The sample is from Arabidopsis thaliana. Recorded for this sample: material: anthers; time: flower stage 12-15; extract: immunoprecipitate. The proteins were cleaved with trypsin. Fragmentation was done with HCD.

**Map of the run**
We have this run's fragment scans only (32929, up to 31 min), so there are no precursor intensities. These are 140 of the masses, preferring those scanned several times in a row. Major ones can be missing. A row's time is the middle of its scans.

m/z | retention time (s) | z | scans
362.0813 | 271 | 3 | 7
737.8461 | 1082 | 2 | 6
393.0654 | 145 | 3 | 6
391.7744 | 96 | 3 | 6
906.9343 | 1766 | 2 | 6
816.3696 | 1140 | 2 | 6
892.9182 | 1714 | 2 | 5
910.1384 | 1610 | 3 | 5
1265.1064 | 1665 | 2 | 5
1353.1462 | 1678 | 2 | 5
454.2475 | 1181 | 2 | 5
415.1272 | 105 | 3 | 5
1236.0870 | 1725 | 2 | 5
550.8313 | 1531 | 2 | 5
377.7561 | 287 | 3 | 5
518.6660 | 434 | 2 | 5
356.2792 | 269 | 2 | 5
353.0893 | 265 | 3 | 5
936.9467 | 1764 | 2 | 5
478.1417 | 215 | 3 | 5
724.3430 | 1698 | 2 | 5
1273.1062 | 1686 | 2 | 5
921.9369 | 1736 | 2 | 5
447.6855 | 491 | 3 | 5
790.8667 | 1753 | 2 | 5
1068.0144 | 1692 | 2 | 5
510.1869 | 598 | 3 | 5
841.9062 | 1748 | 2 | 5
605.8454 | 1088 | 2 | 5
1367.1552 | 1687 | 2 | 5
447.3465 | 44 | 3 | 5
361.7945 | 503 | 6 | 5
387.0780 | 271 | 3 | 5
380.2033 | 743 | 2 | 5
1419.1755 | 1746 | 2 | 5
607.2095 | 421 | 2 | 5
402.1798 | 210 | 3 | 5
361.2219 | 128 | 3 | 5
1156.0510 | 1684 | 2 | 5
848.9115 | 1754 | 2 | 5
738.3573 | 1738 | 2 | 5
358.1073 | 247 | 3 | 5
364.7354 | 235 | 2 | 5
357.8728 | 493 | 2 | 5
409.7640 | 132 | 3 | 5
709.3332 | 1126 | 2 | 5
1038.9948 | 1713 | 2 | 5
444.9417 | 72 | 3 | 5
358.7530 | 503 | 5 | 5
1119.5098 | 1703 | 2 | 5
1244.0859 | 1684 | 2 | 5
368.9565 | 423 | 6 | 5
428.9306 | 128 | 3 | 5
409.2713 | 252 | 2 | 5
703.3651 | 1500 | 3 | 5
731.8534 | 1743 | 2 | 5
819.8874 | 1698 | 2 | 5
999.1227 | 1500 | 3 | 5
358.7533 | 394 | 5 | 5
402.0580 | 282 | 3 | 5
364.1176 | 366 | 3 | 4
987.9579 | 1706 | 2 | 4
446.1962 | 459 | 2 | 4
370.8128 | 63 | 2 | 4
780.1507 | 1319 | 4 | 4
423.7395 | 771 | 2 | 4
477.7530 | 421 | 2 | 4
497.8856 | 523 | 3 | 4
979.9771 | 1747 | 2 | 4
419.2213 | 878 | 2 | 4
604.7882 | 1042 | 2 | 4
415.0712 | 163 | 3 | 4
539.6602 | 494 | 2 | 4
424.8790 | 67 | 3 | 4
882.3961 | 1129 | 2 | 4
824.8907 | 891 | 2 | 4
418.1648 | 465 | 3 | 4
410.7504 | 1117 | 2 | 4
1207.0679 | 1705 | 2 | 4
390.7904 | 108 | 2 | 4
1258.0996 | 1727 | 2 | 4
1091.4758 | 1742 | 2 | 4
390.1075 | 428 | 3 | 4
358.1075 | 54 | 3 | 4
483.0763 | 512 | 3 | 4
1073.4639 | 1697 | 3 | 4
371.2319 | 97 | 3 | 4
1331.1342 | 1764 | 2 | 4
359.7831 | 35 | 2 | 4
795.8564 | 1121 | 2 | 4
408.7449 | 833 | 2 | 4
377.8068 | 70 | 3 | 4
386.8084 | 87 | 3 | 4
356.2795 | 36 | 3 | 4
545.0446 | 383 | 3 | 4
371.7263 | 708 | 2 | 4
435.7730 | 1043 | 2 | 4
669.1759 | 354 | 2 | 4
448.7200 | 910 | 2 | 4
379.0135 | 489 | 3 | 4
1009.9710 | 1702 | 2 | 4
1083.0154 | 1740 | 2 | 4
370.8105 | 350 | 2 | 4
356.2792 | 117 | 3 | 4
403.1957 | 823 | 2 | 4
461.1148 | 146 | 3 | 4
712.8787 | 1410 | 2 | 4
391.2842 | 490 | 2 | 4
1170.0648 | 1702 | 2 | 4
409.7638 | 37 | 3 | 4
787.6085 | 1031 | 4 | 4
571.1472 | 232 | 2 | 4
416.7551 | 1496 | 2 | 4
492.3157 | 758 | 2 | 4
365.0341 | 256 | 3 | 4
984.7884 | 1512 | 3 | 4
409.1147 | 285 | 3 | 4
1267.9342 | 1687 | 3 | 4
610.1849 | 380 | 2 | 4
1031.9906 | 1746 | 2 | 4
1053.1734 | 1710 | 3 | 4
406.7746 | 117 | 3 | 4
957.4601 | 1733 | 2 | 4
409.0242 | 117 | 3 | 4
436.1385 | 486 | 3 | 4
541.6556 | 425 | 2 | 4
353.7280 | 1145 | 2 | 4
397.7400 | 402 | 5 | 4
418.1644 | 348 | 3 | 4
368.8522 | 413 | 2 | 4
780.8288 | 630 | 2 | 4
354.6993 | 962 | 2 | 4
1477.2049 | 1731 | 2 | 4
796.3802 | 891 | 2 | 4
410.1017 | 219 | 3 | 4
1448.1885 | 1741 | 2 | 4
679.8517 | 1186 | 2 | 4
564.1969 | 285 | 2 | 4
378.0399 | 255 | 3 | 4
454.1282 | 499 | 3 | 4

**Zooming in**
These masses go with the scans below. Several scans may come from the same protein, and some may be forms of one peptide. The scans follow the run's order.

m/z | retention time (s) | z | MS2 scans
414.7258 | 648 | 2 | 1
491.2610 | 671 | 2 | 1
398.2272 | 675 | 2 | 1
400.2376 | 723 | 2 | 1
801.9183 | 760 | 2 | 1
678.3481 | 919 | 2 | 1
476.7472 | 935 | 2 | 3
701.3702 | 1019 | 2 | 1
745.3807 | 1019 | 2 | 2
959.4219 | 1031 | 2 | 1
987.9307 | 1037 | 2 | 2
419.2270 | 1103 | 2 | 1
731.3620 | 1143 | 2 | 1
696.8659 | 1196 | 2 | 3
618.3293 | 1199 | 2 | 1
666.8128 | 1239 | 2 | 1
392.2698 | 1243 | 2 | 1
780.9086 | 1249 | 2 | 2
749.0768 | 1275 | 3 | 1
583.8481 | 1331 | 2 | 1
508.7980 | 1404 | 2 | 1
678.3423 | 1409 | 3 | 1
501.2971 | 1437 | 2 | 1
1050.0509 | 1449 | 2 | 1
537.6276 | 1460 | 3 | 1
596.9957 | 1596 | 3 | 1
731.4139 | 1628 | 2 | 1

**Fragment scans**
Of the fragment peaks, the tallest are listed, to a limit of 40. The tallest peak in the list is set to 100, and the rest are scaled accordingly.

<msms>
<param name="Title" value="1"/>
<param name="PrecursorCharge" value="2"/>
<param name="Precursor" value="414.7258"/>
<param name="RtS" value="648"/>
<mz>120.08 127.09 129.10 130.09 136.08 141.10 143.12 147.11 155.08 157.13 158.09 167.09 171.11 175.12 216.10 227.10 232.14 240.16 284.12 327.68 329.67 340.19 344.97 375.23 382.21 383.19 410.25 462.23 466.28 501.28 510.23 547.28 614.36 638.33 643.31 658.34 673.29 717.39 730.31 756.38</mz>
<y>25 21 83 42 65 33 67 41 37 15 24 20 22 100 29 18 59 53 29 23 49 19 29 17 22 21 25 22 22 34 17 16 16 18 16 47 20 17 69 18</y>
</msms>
Peak annotations: none
Likeliest peptide: unassigned

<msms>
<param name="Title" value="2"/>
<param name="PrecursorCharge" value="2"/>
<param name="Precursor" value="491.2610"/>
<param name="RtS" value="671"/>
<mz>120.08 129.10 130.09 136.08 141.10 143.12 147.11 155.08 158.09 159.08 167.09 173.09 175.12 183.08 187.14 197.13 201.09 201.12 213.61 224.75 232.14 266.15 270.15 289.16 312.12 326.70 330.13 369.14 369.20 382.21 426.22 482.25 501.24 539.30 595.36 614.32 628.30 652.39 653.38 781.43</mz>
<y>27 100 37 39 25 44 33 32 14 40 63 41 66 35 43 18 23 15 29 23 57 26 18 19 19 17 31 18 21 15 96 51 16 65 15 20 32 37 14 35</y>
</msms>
Peak annotations:
175.12 y1
232.14 y2
426.22 y3
539.30 y4
270.15 y4^2+
652.39 y5
326.70 y5^2+
781.43 y6
201.09 b2
330.13 b3
158.09 y1-NH3
382.21 y6-H2O^2+
183.08 b2-H2O
312.12 b3-H2O
173.09 a2
482.25 prec-H2O^2+
Likeliest peptide: EAELIH(cam)GR, fair, 70%

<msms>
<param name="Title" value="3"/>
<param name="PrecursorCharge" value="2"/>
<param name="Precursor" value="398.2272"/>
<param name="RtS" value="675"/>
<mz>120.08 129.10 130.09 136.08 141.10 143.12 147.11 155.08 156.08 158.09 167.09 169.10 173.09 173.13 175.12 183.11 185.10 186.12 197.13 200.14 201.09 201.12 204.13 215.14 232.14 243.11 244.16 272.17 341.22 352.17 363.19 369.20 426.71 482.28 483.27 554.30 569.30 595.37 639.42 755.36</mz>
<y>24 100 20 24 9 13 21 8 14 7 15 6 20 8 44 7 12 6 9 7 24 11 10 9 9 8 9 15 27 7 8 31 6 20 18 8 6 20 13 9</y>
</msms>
Peak annotations:
175.12 y1
232.14 y2
369.20 y3
482.28 y4
595.37 y5
201.09 b2
158.09 y1-NH3
173.09 a2
Likeliest peptide: AELIHGR, firm, 99%

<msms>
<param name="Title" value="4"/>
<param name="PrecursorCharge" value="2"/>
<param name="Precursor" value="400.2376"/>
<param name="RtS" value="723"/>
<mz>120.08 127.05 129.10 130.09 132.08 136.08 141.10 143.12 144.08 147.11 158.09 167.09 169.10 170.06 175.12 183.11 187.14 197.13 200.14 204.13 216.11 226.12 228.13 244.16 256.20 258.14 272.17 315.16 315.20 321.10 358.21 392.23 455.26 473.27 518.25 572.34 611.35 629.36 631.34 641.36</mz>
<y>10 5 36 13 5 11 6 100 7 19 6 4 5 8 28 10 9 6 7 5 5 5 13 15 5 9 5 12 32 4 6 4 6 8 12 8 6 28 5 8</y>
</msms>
Peak annotations:
147.11 y1
315.20 y3
473.27 y5
572.34 y6
629.36 y7
228.13 b2
129.10 y1-H2O
130.09 y1-NH3
455.26 y5-H2O
611.35 y7-H2O
143.12 a1
200.14 a2
141.10 internal-PA-CO
169.10 internal-PA
258.14 internal-VGT
315.16 internal-GVGT
Likeliest peptide: (cam)-IGVGTPAK, good, 90%

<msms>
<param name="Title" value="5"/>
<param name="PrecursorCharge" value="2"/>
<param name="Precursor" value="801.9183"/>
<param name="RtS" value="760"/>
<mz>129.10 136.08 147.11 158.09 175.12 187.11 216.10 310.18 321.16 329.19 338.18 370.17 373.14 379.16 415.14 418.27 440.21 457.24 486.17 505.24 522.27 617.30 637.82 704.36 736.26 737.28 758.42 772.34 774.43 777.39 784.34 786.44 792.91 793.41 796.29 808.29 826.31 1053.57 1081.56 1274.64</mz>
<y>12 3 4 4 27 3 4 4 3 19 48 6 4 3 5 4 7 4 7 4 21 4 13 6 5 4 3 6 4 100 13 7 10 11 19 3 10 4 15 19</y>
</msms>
Peak annotations:
175.12 y1
522.27 y4
1274.64 y11
637.82 y11^2+
329.19 b3
1081.56 b10
158.09 y1-NH3
505.24 y4-NH3
1053.57 a10
792.91 prec-H2O^2+
793.41 prec-NH3^2+
136.08 Imm-Y
Likeliest peptide: ATRPPLQSTEPYSR, tentative, 60%

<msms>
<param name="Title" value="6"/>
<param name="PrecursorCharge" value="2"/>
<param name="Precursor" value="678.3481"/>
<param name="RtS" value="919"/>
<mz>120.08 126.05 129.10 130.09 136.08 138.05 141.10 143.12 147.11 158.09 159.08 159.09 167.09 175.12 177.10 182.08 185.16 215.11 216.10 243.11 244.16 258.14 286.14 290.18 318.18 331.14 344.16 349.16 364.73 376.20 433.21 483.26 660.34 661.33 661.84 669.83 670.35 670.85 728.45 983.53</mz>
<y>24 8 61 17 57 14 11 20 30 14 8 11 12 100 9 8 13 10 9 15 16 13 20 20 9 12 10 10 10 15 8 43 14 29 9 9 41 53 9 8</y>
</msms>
Peak annotations:
147.11 y1
129.10 y1-H2O
130.09 y1-NH3
258.14 y2-NH3
120.08 Imm-F
Likeliest peptide: KGSSGSSGAFLTQK as its M+1 isotope, speculative, 25% or SRFPVPPPEC(pam)R, speculative, 20%
More than one sequence is compatible with the scan.

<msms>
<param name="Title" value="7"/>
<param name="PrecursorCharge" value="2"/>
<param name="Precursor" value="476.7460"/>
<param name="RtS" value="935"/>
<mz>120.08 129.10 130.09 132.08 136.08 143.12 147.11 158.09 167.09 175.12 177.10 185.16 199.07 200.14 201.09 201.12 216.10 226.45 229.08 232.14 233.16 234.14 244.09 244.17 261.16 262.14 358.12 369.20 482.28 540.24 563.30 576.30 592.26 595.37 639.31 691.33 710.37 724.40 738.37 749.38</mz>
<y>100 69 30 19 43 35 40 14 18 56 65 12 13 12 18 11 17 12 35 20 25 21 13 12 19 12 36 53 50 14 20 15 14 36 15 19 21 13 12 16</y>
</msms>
Against scan 3, this peptide measures about 157.04 Da heavier. Shared peaks include scan 3's y1, y2, y3, y4 and y5. Shifted by that mass: that scan's b2 to 358.12 (b3 here).
Peak annotations:
175.12 y1
232.14 y2
369.20 y3
482.28 y4
595.37 y5
229.08 b2
358.12 b3
158.09 y1-NH3
201.09 a2
Likeliest peptide: (fo)-EAELIHGR, good, 85%

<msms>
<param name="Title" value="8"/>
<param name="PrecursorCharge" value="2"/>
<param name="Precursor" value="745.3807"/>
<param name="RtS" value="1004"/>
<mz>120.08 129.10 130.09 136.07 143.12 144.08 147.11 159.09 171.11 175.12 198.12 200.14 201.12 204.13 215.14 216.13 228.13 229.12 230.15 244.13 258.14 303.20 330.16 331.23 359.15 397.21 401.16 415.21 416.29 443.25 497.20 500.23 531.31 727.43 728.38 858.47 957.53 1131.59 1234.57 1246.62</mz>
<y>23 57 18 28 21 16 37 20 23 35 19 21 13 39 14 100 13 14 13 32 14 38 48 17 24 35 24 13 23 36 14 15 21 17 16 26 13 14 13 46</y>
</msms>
Peak annotations:
147.11 y1
858.47 y7
957.53 y8
1131.59 y10
1246.62 y11
244.13 b2
359.15 b3
129.10 y1-H2O
130.09 y1-NH3
216.13 a2
Likeliest peptide: (cam)-SVDSSVINNQELK, speculative, 25%

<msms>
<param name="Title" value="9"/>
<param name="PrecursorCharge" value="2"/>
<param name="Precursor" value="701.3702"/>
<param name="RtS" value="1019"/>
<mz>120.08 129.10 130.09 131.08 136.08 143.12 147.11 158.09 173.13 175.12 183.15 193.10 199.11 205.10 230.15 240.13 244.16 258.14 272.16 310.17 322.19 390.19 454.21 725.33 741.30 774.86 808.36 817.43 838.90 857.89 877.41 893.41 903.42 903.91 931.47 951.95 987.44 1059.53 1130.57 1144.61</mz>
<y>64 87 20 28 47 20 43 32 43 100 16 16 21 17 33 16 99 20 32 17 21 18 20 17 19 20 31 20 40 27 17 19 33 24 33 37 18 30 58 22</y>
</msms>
Peak annotations: none
Likeliest peptide: not identified

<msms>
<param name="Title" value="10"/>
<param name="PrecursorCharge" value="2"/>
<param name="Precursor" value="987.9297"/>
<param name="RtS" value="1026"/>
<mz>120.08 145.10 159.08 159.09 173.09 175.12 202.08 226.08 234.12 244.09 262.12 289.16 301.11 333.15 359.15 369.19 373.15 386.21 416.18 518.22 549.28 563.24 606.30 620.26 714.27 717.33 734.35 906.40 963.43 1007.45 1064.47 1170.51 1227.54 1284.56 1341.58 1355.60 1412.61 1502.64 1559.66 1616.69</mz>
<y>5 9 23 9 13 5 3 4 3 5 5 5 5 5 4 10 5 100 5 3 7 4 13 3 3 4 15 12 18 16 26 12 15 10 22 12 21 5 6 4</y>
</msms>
Peak annotations:
175.12 y1
289.16 y3
386.21 y4
549.28 y5
606.30 y6
734.35 y7
906.40 y9
1007.45 y10
1170.51 y11
1284.56 y12
1355.60 y13
1502.64 y14
1616.69 y15
173.09 b2
359.15 b3
620.26 b5
369.19 y4-NH3
717.33 y7-NH3
145.10 a2
159.08 internal-TG
234.12 internal-NF-CO
244.09 internal-DQ
262.12 internal-NF
301.11 internal-E(cam)N
333.15 internal-NFA
120.08 Imm-F
Likeliest peptide: TAE(cam)NFANYTGDQGYPGGR, speculative, 30% or TAENFANYTGD(cam)QGYPGGR, speculative, 20% or (cam)-TAENFANYTGDQGYPGGR, speculative, 20%
Positional isomers that this scan does not fully resolve.

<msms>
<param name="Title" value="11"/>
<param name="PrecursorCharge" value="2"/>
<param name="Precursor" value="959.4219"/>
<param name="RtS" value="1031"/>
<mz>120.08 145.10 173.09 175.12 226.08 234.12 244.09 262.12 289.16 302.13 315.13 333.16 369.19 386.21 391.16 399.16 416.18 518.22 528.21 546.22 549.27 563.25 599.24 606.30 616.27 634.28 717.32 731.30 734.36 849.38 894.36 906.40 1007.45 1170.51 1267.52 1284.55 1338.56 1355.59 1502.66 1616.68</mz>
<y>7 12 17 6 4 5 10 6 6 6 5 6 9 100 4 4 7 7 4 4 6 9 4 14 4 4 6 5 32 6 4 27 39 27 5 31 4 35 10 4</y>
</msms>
Peak annotations:
175.12 y1
289.16 y3
386.21 y4
549.27 y5
606.30 y6
734.36 y7
849.38 y8
906.40 y9
1007.45 y10
1170.51 y11
1284.55 y12
1355.59 y13
1502.66 y14
173.09 b2
302.13 b3
416.18 b4
563.25 b5
634.28 b6
369.19 y4-NH3
717.32 y7-NH3
1267.52 y12-NH3
1338.56 y13-NH3
546.22 b5-NH3
616.27 b6-H2O
731.30 b7-NH3
894.36 b8-NH3
145.10 a2
226.08 internal-EN-H2O
234.12 internal-NF-CO
244.09 internal-EN
262.12 internal-NF
315.13 internal-AEN
333.16 internal-NFA
391.16 internal-ENF
120.08 Imm-F
Likeliest peptide: TAENFANYTGDQGYPGGR, firm, 99%

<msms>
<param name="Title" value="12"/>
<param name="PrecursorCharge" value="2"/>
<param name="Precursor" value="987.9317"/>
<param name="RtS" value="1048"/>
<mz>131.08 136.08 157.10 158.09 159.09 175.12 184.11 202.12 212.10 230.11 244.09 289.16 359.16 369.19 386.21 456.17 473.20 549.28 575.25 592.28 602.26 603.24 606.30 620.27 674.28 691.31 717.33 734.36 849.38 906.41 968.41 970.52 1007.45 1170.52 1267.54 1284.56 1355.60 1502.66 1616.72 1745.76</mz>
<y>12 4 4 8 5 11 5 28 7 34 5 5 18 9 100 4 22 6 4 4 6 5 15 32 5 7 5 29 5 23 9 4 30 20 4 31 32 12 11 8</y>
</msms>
Compared with scan 11, this peptide measures about 57.02 Da heavier. Recurring here: that scan's y7, y8, y9, y10, y11, y12, y13 and y14. Moved by the same mass: scan 11's b2 to 230.11, b3 to 359.16, b4 to 473.20, b5 to 620.27, b6 to 691.31.
Peak annotations:
175.12 y1
289.16 y3
386.21 y4
549.28 y5
606.30 y6
734.36 y7
849.38 y8
906.41 y9
1007.45 y10
1170.52 y11
1284.56 y12
1355.60 y13
1502.66 y14
1616.72 y15
1745.76 y16
230.11 b2
359.16 b3
473.20 b4
620.27 b5
691.31 b6
968.41 b8
158.09 y1-NH3
369.19 y4-NH3
717.33 y7-NH3
1267.54 y12-NH3
212.10 b2-H2O
456.17 b4-NH3
602.26 b5-H2O
603.24 b5-NH3
674.28 b6-NH3
131.08 a1
202.12 a2
592.28 a5
244.09 internal-EN
136.08 Imm-Y
Likeliest peptide: (cam)-TAENFANYTGDQGYPGGR, tentative, 50%

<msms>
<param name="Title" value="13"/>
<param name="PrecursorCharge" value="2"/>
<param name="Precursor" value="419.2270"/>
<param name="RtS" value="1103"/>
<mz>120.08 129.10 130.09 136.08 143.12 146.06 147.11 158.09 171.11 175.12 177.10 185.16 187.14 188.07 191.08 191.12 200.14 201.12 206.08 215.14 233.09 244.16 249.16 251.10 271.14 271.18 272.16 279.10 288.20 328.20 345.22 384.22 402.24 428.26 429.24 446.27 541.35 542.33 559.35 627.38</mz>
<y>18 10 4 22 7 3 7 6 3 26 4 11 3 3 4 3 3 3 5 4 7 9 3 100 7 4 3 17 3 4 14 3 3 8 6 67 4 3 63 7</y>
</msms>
Peak annotations:
175.12 y1
288.20 y2
345.22 y3
446.27 y4
559.35 y5
279.10 b2
158.09 y1-NH3
271.18 y2-NH3
328.20 y3-NH3
428.26 y4-H2O
429.24 y4-NH3
541.35 y5-H2O
251.10 a2
143.12 internal-GL-CO
171.11 internal-GL
187.14 internal-IT-CO
215.14 internal-IT
136.08 Imm-Y
Likeliest peptide: DYITGLR, firm, 98%

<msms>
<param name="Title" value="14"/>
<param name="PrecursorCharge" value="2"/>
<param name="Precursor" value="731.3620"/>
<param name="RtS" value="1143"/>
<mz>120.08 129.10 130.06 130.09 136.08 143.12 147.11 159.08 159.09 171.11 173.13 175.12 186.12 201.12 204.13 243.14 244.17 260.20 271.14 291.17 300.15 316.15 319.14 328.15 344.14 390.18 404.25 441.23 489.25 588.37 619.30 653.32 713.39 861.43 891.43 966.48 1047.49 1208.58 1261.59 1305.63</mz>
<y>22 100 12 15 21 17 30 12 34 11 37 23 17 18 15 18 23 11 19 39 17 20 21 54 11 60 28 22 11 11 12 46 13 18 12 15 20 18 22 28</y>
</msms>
Peak annotations:
147.11 y1
260.20 y2
966.48 y8
1208.58 y11
1305.63 y12
653.32 y12^2+
130.09 y1-NH3
129.10 a1
316.15 internal-SEV
390.18 internal-GGQF
120.08 Imm-F
Likeliest peptide: (cam)-VPGGQFEDSEVLK, tentative, 40%

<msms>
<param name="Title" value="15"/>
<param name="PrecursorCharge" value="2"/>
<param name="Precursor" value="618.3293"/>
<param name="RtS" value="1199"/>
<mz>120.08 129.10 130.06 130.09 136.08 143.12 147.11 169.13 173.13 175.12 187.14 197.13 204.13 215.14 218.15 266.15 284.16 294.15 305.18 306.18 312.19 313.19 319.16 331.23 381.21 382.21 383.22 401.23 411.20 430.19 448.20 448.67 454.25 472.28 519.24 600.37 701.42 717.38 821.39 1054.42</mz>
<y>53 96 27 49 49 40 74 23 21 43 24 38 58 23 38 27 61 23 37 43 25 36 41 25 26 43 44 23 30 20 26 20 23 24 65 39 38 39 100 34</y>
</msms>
Peak annotations:
147.11 y1
821.39 y6
411.20 y6^2+
215.14 b2
129.10 y1-H2O
130.09 y1-NH3
197.13 b2-H2O
284.16 b3-H2O
187.14 a2
120.08 Imm-F
Likeliest peptide: LTSLPFQQC(pam)K, speculative, 35%

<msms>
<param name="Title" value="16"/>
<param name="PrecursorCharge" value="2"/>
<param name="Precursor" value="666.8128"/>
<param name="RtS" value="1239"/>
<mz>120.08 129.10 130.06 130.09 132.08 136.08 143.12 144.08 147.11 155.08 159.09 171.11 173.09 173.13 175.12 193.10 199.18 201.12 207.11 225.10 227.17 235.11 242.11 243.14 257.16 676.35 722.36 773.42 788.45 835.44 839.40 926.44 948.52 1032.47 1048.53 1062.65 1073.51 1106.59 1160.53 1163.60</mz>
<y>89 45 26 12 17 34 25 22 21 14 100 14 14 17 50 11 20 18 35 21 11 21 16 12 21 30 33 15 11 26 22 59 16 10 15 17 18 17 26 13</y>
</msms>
Peak annotations:
175.12 y1
676.35 y5
839.40 y6
926.44 y7
1073.51 y8
1160.53 y9
173.09 b2
155.08 b2-H2O
242.11 b3-H2O
120.08 Imm-F
136.08 Imm-Y
Likeliest peptide: ATSFSYC(pam)LVDR, fair, 70%

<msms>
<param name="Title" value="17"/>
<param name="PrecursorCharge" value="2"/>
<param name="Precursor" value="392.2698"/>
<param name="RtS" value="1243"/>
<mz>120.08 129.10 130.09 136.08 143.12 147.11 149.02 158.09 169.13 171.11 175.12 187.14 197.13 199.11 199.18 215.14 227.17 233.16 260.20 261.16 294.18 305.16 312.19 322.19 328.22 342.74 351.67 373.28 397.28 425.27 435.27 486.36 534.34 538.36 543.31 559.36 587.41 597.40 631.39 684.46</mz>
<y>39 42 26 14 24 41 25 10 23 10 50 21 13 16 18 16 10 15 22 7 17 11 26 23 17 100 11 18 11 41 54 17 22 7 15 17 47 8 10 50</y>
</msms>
Peak annotations:
147.11 y1
260.20 y2
373.28 y3
486.36 y4
587.41 y5
684.46 y6
342.74 y6^2+
197.13 b2
129.10 y1-H2O
130.09 y1-NH3
169.13 a2
294.18 internal-PTI-H2O
312.19 internal-PTI
328.22 internal-TIL
425.27 internal-PTIL
538.36 internal-PTILI
Likeliest peptide: VPTILIK, firm, 98%

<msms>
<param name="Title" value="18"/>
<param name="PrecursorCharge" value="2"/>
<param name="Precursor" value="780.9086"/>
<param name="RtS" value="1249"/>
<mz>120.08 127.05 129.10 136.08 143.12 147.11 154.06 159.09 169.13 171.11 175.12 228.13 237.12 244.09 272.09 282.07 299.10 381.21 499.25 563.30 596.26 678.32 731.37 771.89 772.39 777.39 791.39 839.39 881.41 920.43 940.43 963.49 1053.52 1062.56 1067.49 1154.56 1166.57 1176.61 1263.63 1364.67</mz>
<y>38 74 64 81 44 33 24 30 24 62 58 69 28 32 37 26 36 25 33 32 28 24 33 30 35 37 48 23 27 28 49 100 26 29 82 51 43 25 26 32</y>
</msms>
Peak annotations:
175.12 y1
563.30 y4
678.32 y5
777.39 y6
963.49 y8
1062.56 y9
1176.61 y10
1263.63 y11
1364.67 y12
731.37 y13^2+
499.25 b5
169.13 a2
771.89 prec-H2O^2+
772.39 prec-NH3^2+
Likeliest peptide: VPTSNVSVVDLTC(pam)R, fair, 70%

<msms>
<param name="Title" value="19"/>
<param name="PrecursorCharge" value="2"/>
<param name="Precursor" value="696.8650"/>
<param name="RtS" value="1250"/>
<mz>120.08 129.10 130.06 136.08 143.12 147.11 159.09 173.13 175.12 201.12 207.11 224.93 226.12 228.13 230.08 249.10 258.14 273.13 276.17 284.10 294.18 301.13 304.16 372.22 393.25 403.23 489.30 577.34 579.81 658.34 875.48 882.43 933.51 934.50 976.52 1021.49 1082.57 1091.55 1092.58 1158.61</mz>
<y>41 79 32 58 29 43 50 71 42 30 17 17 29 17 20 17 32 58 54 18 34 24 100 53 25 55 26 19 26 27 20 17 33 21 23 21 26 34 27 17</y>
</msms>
Peak annotations:
175.12 y1
577.34 y5
933.51 y8
1158.61 y10
579.81 y10^2+
207.11 a2
304.16 a3
403.23 internal-VGVF
120.08 Imm-F
136.08 Imm-Y
Likeliest peptide: AYPQEQVGVFVR, fair, 75% or SIGIDTFGASAPAGK as its M+1 isotope, speculative, 10%
More than one sequence is compatible with the scan.

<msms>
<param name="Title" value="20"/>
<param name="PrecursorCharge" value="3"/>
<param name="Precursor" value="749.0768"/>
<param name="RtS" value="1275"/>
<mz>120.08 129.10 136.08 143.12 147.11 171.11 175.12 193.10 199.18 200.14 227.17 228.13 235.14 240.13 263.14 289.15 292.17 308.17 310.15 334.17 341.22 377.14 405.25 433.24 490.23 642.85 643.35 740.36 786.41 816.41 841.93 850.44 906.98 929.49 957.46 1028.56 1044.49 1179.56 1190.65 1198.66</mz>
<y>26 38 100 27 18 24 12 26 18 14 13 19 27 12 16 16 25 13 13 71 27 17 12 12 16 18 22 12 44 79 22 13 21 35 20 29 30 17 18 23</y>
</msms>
Peak annotations:
147.11 y1
816.41 y6
929.49 y7
1028.56 y8
1198.66 y10
786.41 y15^2+
850.44 y16^2+
906.98 y17^2+
171.11 b2
334.17 b3
433.24 b4
129.10 y1-H2O
841.93 y16-NH3^2+
143.12 a2
405.25 a4
235.14 internal-YV-CO
263.14 internal-YV
341.22 internal-VLQ
136.08 Imm-Y
Likeliest peptide: VAYVLQGSGTAGIVLPEKE(cam)EK, speculative, 25% or VAYVLQGSGTAGIVLPE(cam)KEEK, speculative, 25% or VAYVLQGSGTAGIVLPEKEE(cam)K, speculative, 25%
Positional isomers that this scan does not fully resolve.

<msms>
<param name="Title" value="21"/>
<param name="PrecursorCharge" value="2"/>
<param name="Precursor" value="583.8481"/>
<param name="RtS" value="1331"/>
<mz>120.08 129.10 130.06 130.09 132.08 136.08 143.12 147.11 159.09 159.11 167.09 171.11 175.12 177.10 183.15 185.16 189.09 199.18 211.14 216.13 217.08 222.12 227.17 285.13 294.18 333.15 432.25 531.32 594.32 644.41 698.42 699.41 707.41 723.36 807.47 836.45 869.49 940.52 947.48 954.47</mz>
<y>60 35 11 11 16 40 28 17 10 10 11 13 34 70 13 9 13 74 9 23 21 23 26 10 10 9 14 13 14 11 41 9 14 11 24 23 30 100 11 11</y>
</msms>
Peak annotations:
175.12 y1
698.42 y6
869.49 y8
940.52 y9
227.17 b2
199.18 a2
Likeliest peptide: LIAGNPLLAER, good, 90%

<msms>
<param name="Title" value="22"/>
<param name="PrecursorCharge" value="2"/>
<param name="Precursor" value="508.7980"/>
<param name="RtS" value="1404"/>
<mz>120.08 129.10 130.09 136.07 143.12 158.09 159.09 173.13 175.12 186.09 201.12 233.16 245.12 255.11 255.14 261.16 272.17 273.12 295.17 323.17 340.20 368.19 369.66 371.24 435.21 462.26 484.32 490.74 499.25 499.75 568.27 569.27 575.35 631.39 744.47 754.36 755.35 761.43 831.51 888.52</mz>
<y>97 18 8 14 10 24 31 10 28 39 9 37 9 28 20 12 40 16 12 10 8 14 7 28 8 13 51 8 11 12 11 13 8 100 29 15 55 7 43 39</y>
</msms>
Peak annotations:
175.12 y1
272.17 y2
371.24 y3
484.32 y4
631.39 y5
744.47 y6
831.51 y7
888.52 y8
186.09 b2
273.12 b3
255.14 y2-NH3
255.11 b3-H2O
368.19 b4-H2O
158.09 a2
245.12 a3
173.13 internal-SL-CO
201.12 internal-SL
233.16 internal-LF-CO
261.16 internal-LF
120.08 Imm-F
Likeliest peptide: (cam)-AGSLFIVPR, good, 85%

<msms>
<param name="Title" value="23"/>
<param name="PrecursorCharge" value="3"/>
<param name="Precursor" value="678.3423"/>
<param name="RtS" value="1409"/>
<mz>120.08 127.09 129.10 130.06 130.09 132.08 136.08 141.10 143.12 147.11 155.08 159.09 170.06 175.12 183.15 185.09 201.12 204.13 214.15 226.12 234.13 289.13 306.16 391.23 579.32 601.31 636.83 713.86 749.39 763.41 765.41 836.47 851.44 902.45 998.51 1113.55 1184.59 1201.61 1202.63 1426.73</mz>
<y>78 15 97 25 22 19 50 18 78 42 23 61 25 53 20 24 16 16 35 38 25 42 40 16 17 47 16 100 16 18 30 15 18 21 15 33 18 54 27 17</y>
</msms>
Peak annotations:
175.12 y1
579.32 y4
765.41 y5
902.45 y6
1201.61 y9
601.31 y9^2+
636.83 y10^2+
1426.73 y12
713.86 y12^2+
749.39 y13^2+
1184.59 y9-NH3
1113.55 b11-H2O
306.16 a2
127.09 internal-PG-CO
155.08 internal-PG
226.12 internal-APG
120.08 Imm-F
136.08 Imm-Y
159.09 Imm-W
Likeliest peptide: WFTTAPGAPTTHWYQIR, firm, 99%

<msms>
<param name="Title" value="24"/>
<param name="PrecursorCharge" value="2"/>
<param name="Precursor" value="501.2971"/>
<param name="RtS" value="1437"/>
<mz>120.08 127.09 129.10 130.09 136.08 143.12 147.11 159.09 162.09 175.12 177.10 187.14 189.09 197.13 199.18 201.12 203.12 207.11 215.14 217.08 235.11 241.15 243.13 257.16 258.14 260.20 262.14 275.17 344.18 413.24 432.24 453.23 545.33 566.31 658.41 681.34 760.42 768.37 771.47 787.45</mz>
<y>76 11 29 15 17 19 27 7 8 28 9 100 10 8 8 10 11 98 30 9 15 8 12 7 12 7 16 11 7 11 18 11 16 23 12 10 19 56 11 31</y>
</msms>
Peak annotations:
147.11 y1
262.14 y2
432.24 y4
545.33 y5
658.41 y6
787.45 y7
215.14 b2
344.18 b3
129.10 y1-H2O
130.09 y1-NH3
197.13 b2-H2O
187.14 a2
413.24 internal-EILG
Likeliest peptide: TLEILGIDK, good, 95%
Probably mixed in: SFSDIMFR (2+), giving y1 175.12, b2 235.11, y3 453.23, y4 566.31, y5 681.34, y6 768.37

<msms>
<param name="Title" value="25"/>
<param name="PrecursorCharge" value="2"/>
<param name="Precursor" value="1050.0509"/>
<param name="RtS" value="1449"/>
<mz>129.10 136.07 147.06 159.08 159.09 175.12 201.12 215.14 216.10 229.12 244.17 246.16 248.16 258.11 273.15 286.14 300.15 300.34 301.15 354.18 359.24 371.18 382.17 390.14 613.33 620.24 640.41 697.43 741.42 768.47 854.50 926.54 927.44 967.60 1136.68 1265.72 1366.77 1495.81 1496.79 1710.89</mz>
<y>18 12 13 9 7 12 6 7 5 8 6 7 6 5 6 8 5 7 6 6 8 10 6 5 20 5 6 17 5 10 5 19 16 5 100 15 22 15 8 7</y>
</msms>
Peak annotations:
175.12 y1
246.16 y2
359.24 y3
640.41 y6
697.43 y7
768.47 y8
926.54 y10
1136.68 y12
1265.72 y13
1366.77 y14
1495.81 y15
1710.89 y17
215.14 b2
371.18 b3-H2O
159.08 internal-GT
216.10 internal-SQ
258.11 internal-QE
390.14 internal-C(pam)SQ
Likeliest peptide: ITC(pam)SQETEPLGTAGPLALAR, good, 90%

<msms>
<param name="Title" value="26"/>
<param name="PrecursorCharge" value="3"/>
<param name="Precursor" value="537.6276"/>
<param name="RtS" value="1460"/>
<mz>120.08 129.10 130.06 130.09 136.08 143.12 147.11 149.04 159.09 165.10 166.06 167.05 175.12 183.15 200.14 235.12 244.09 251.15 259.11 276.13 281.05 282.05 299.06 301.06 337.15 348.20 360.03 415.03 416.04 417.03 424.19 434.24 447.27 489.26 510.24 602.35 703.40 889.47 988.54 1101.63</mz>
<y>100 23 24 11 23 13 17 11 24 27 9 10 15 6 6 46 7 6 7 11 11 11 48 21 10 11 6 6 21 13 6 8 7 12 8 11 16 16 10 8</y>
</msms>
Peak annotations:
147.11 y1
489.26 y4
602.35 y5
703.40 y6
889.47 y7
988.54 y8
1101.63 y9
276.13 b2
510.24 b4
129.10 y1-H2O
130.09 y1-NH3
259.11 b2-NH3
348.20 internal-PHL
447.27 internal-PHLV
120.08 Imm-F
159.09 Imm-W
Likeliest peptide: FQPHLVWTLDQVK, firm, 99%

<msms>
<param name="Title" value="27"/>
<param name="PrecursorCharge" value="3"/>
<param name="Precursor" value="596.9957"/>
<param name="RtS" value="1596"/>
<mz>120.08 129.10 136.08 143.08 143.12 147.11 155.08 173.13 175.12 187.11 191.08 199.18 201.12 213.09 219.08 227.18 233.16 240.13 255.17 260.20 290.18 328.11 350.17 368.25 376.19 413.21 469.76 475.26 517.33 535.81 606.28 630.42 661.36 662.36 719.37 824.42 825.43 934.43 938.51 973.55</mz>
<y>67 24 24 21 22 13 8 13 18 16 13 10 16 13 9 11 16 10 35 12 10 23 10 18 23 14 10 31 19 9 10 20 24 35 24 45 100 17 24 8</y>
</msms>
Peak annotations:
147.11 y1
260.20 y2
517.33 y5
630.42 y6
973.55 y9
535.81 y10^2+
606.28 b6
719.37 b7
129.10 y1-H2O
328.11 internal-PDD
120.08 Imm-F
Likeliest peptide: GGFKDTLPDDLLASVLK, good, 90%

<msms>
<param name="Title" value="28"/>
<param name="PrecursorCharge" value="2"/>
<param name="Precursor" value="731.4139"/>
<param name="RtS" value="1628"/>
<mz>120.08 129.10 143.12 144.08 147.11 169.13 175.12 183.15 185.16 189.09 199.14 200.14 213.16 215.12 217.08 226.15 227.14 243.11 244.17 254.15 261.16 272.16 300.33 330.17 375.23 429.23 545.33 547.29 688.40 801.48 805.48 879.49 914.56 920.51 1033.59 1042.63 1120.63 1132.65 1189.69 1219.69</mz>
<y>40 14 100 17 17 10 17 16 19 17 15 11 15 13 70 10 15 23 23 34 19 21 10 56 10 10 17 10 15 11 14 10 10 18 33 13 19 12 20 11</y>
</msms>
Peak annotations:
147.11 y1
375.23 y3
545.33 y5
805.48 y7
920.51 y8
1033.59 y9
1132.65 y10
217.08 b2
330.17 b3
429.23 b4
129.10 y1-H2O
189.09 a2
120.08 Imm-F
Likeliest peptide: SELVLDFLGLVEK, firm, 99%

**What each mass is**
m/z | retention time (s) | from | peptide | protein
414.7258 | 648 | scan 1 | no label | -
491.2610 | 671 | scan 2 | EAELIH(cam)GR (uncertain) | Chlorophyll a-b binding protein, chloroplastic (A0A654EA44), if the peptide is right
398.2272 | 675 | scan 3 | AELIHGR | Chlorophyll a-b binding protein, chloroplastic (A0A654EA44)
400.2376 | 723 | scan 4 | (cam)-IGVGTPAK | ASPG1
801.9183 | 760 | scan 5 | ATRPPLQSTEPYSR (uncertain) | RPN2, if the peptide is right
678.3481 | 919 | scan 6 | KGSSGSSGAFLTQK as its M+1 isotope (only a guess) | -
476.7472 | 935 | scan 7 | (fo)-EAELIHGR | Chlorophyll a-b binding protein, chloroplastic (A0A654EA44)
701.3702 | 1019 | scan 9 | no label | -
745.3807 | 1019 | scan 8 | (cam)-SVDSSVINNQELK (only a guess) | RPN2, if the peptide is right
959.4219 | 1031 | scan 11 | TAENFANYTGDQGYPGGR | Chlorophyll a-b binding protein, chloroplastic (A0A654EA44)
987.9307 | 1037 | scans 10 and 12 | (cam)-TAENFANYTGDQGYPGGR (uncertain) | Chlorophyll a-b binding protein, chloroplastic (A0A654EA44), if the peptide is right
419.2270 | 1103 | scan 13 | DYITGLR | CYT1 (or a close relative)
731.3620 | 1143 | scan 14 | (cam)-VPGGQFEDSEVLK (only a guess) | CCT3, if the peptide is right
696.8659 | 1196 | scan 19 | AYPQEQVGVFVR (uncertain) | GLCNAC1PUT1, if the peptide is right
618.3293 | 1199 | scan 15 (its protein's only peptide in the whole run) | LTSLPFQQC(pam)K (only a guess) | NTF2B, if the peptide is right (rests on one peptide)
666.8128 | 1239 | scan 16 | ATSFSYC(pam)LVDR (uncertain) | ASPG1, if the peptide is right
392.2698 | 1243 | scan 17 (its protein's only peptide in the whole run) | VPTILIK | MTN2 (rests on one peptide)
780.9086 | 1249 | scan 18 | VPTSNVSVVDLTC(pam)R (uncertain) | GAPCP1, if the peptide is right
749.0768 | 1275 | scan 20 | VAYVLQGSGTAGIVLPEKE(cam)EK (only a guess) | At1g07750/F24B9_13 (Q9LQQ3), if the peptide is right
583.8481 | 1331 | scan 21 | LIAGNPLLAER | PRMT14
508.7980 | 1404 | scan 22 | (cam)-AGSLFIVPR | At1g07750/F24B9_13 (Q9LQQ3)
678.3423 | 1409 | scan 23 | WFTTAPGAPTTHWYQIR | PRMT14
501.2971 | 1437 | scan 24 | TLEILGIDK | RPN2
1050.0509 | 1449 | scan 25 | ITC(pam)SQETEPLGTAGPLALAR | CYT1 (or a close relative)
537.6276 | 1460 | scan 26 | FQPHLVWTLDQVK | STR1
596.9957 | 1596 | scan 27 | GGFKDTLPDDLLASVLK | KAT5
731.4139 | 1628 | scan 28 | SELVLDFLGLVEK | RPN2

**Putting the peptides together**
- Scans 3, 7 and 11: 3 peptides of Chlorophyll a-b binding protein, chloroplastic (AN1_LOCUS1714, A0A654EA44). These scans cover residues 100-107 and 181-198 of its 258 residues. Scans 2, 10 and 12 may belong here too.
- Scans 13 and 25: 2 peptides of Mannose-1-phosphate guanylyltransferase 1 (CYT1, O22287). These scans cover residues 75-94 and 225-231 of its 361 residues. Each could also come from a close relative.
- Scans 21 and 23: 2 peptides of Probable histone-arginine methyltransferase 1.4 (PRMT14, A3KPF2). These scans cover residues 227-237 and 407-423 of its 528 residues.
- Scans 24 and 28: 2 peptides of Dolichyl-diphosphooligosaccharide--protein glycosyltransferase subunit 2 (RPN2, Q93Z16). These scans cover residues 59-67 and 506-518 of its 691 residues. Scans 5 and 8 may belong here too.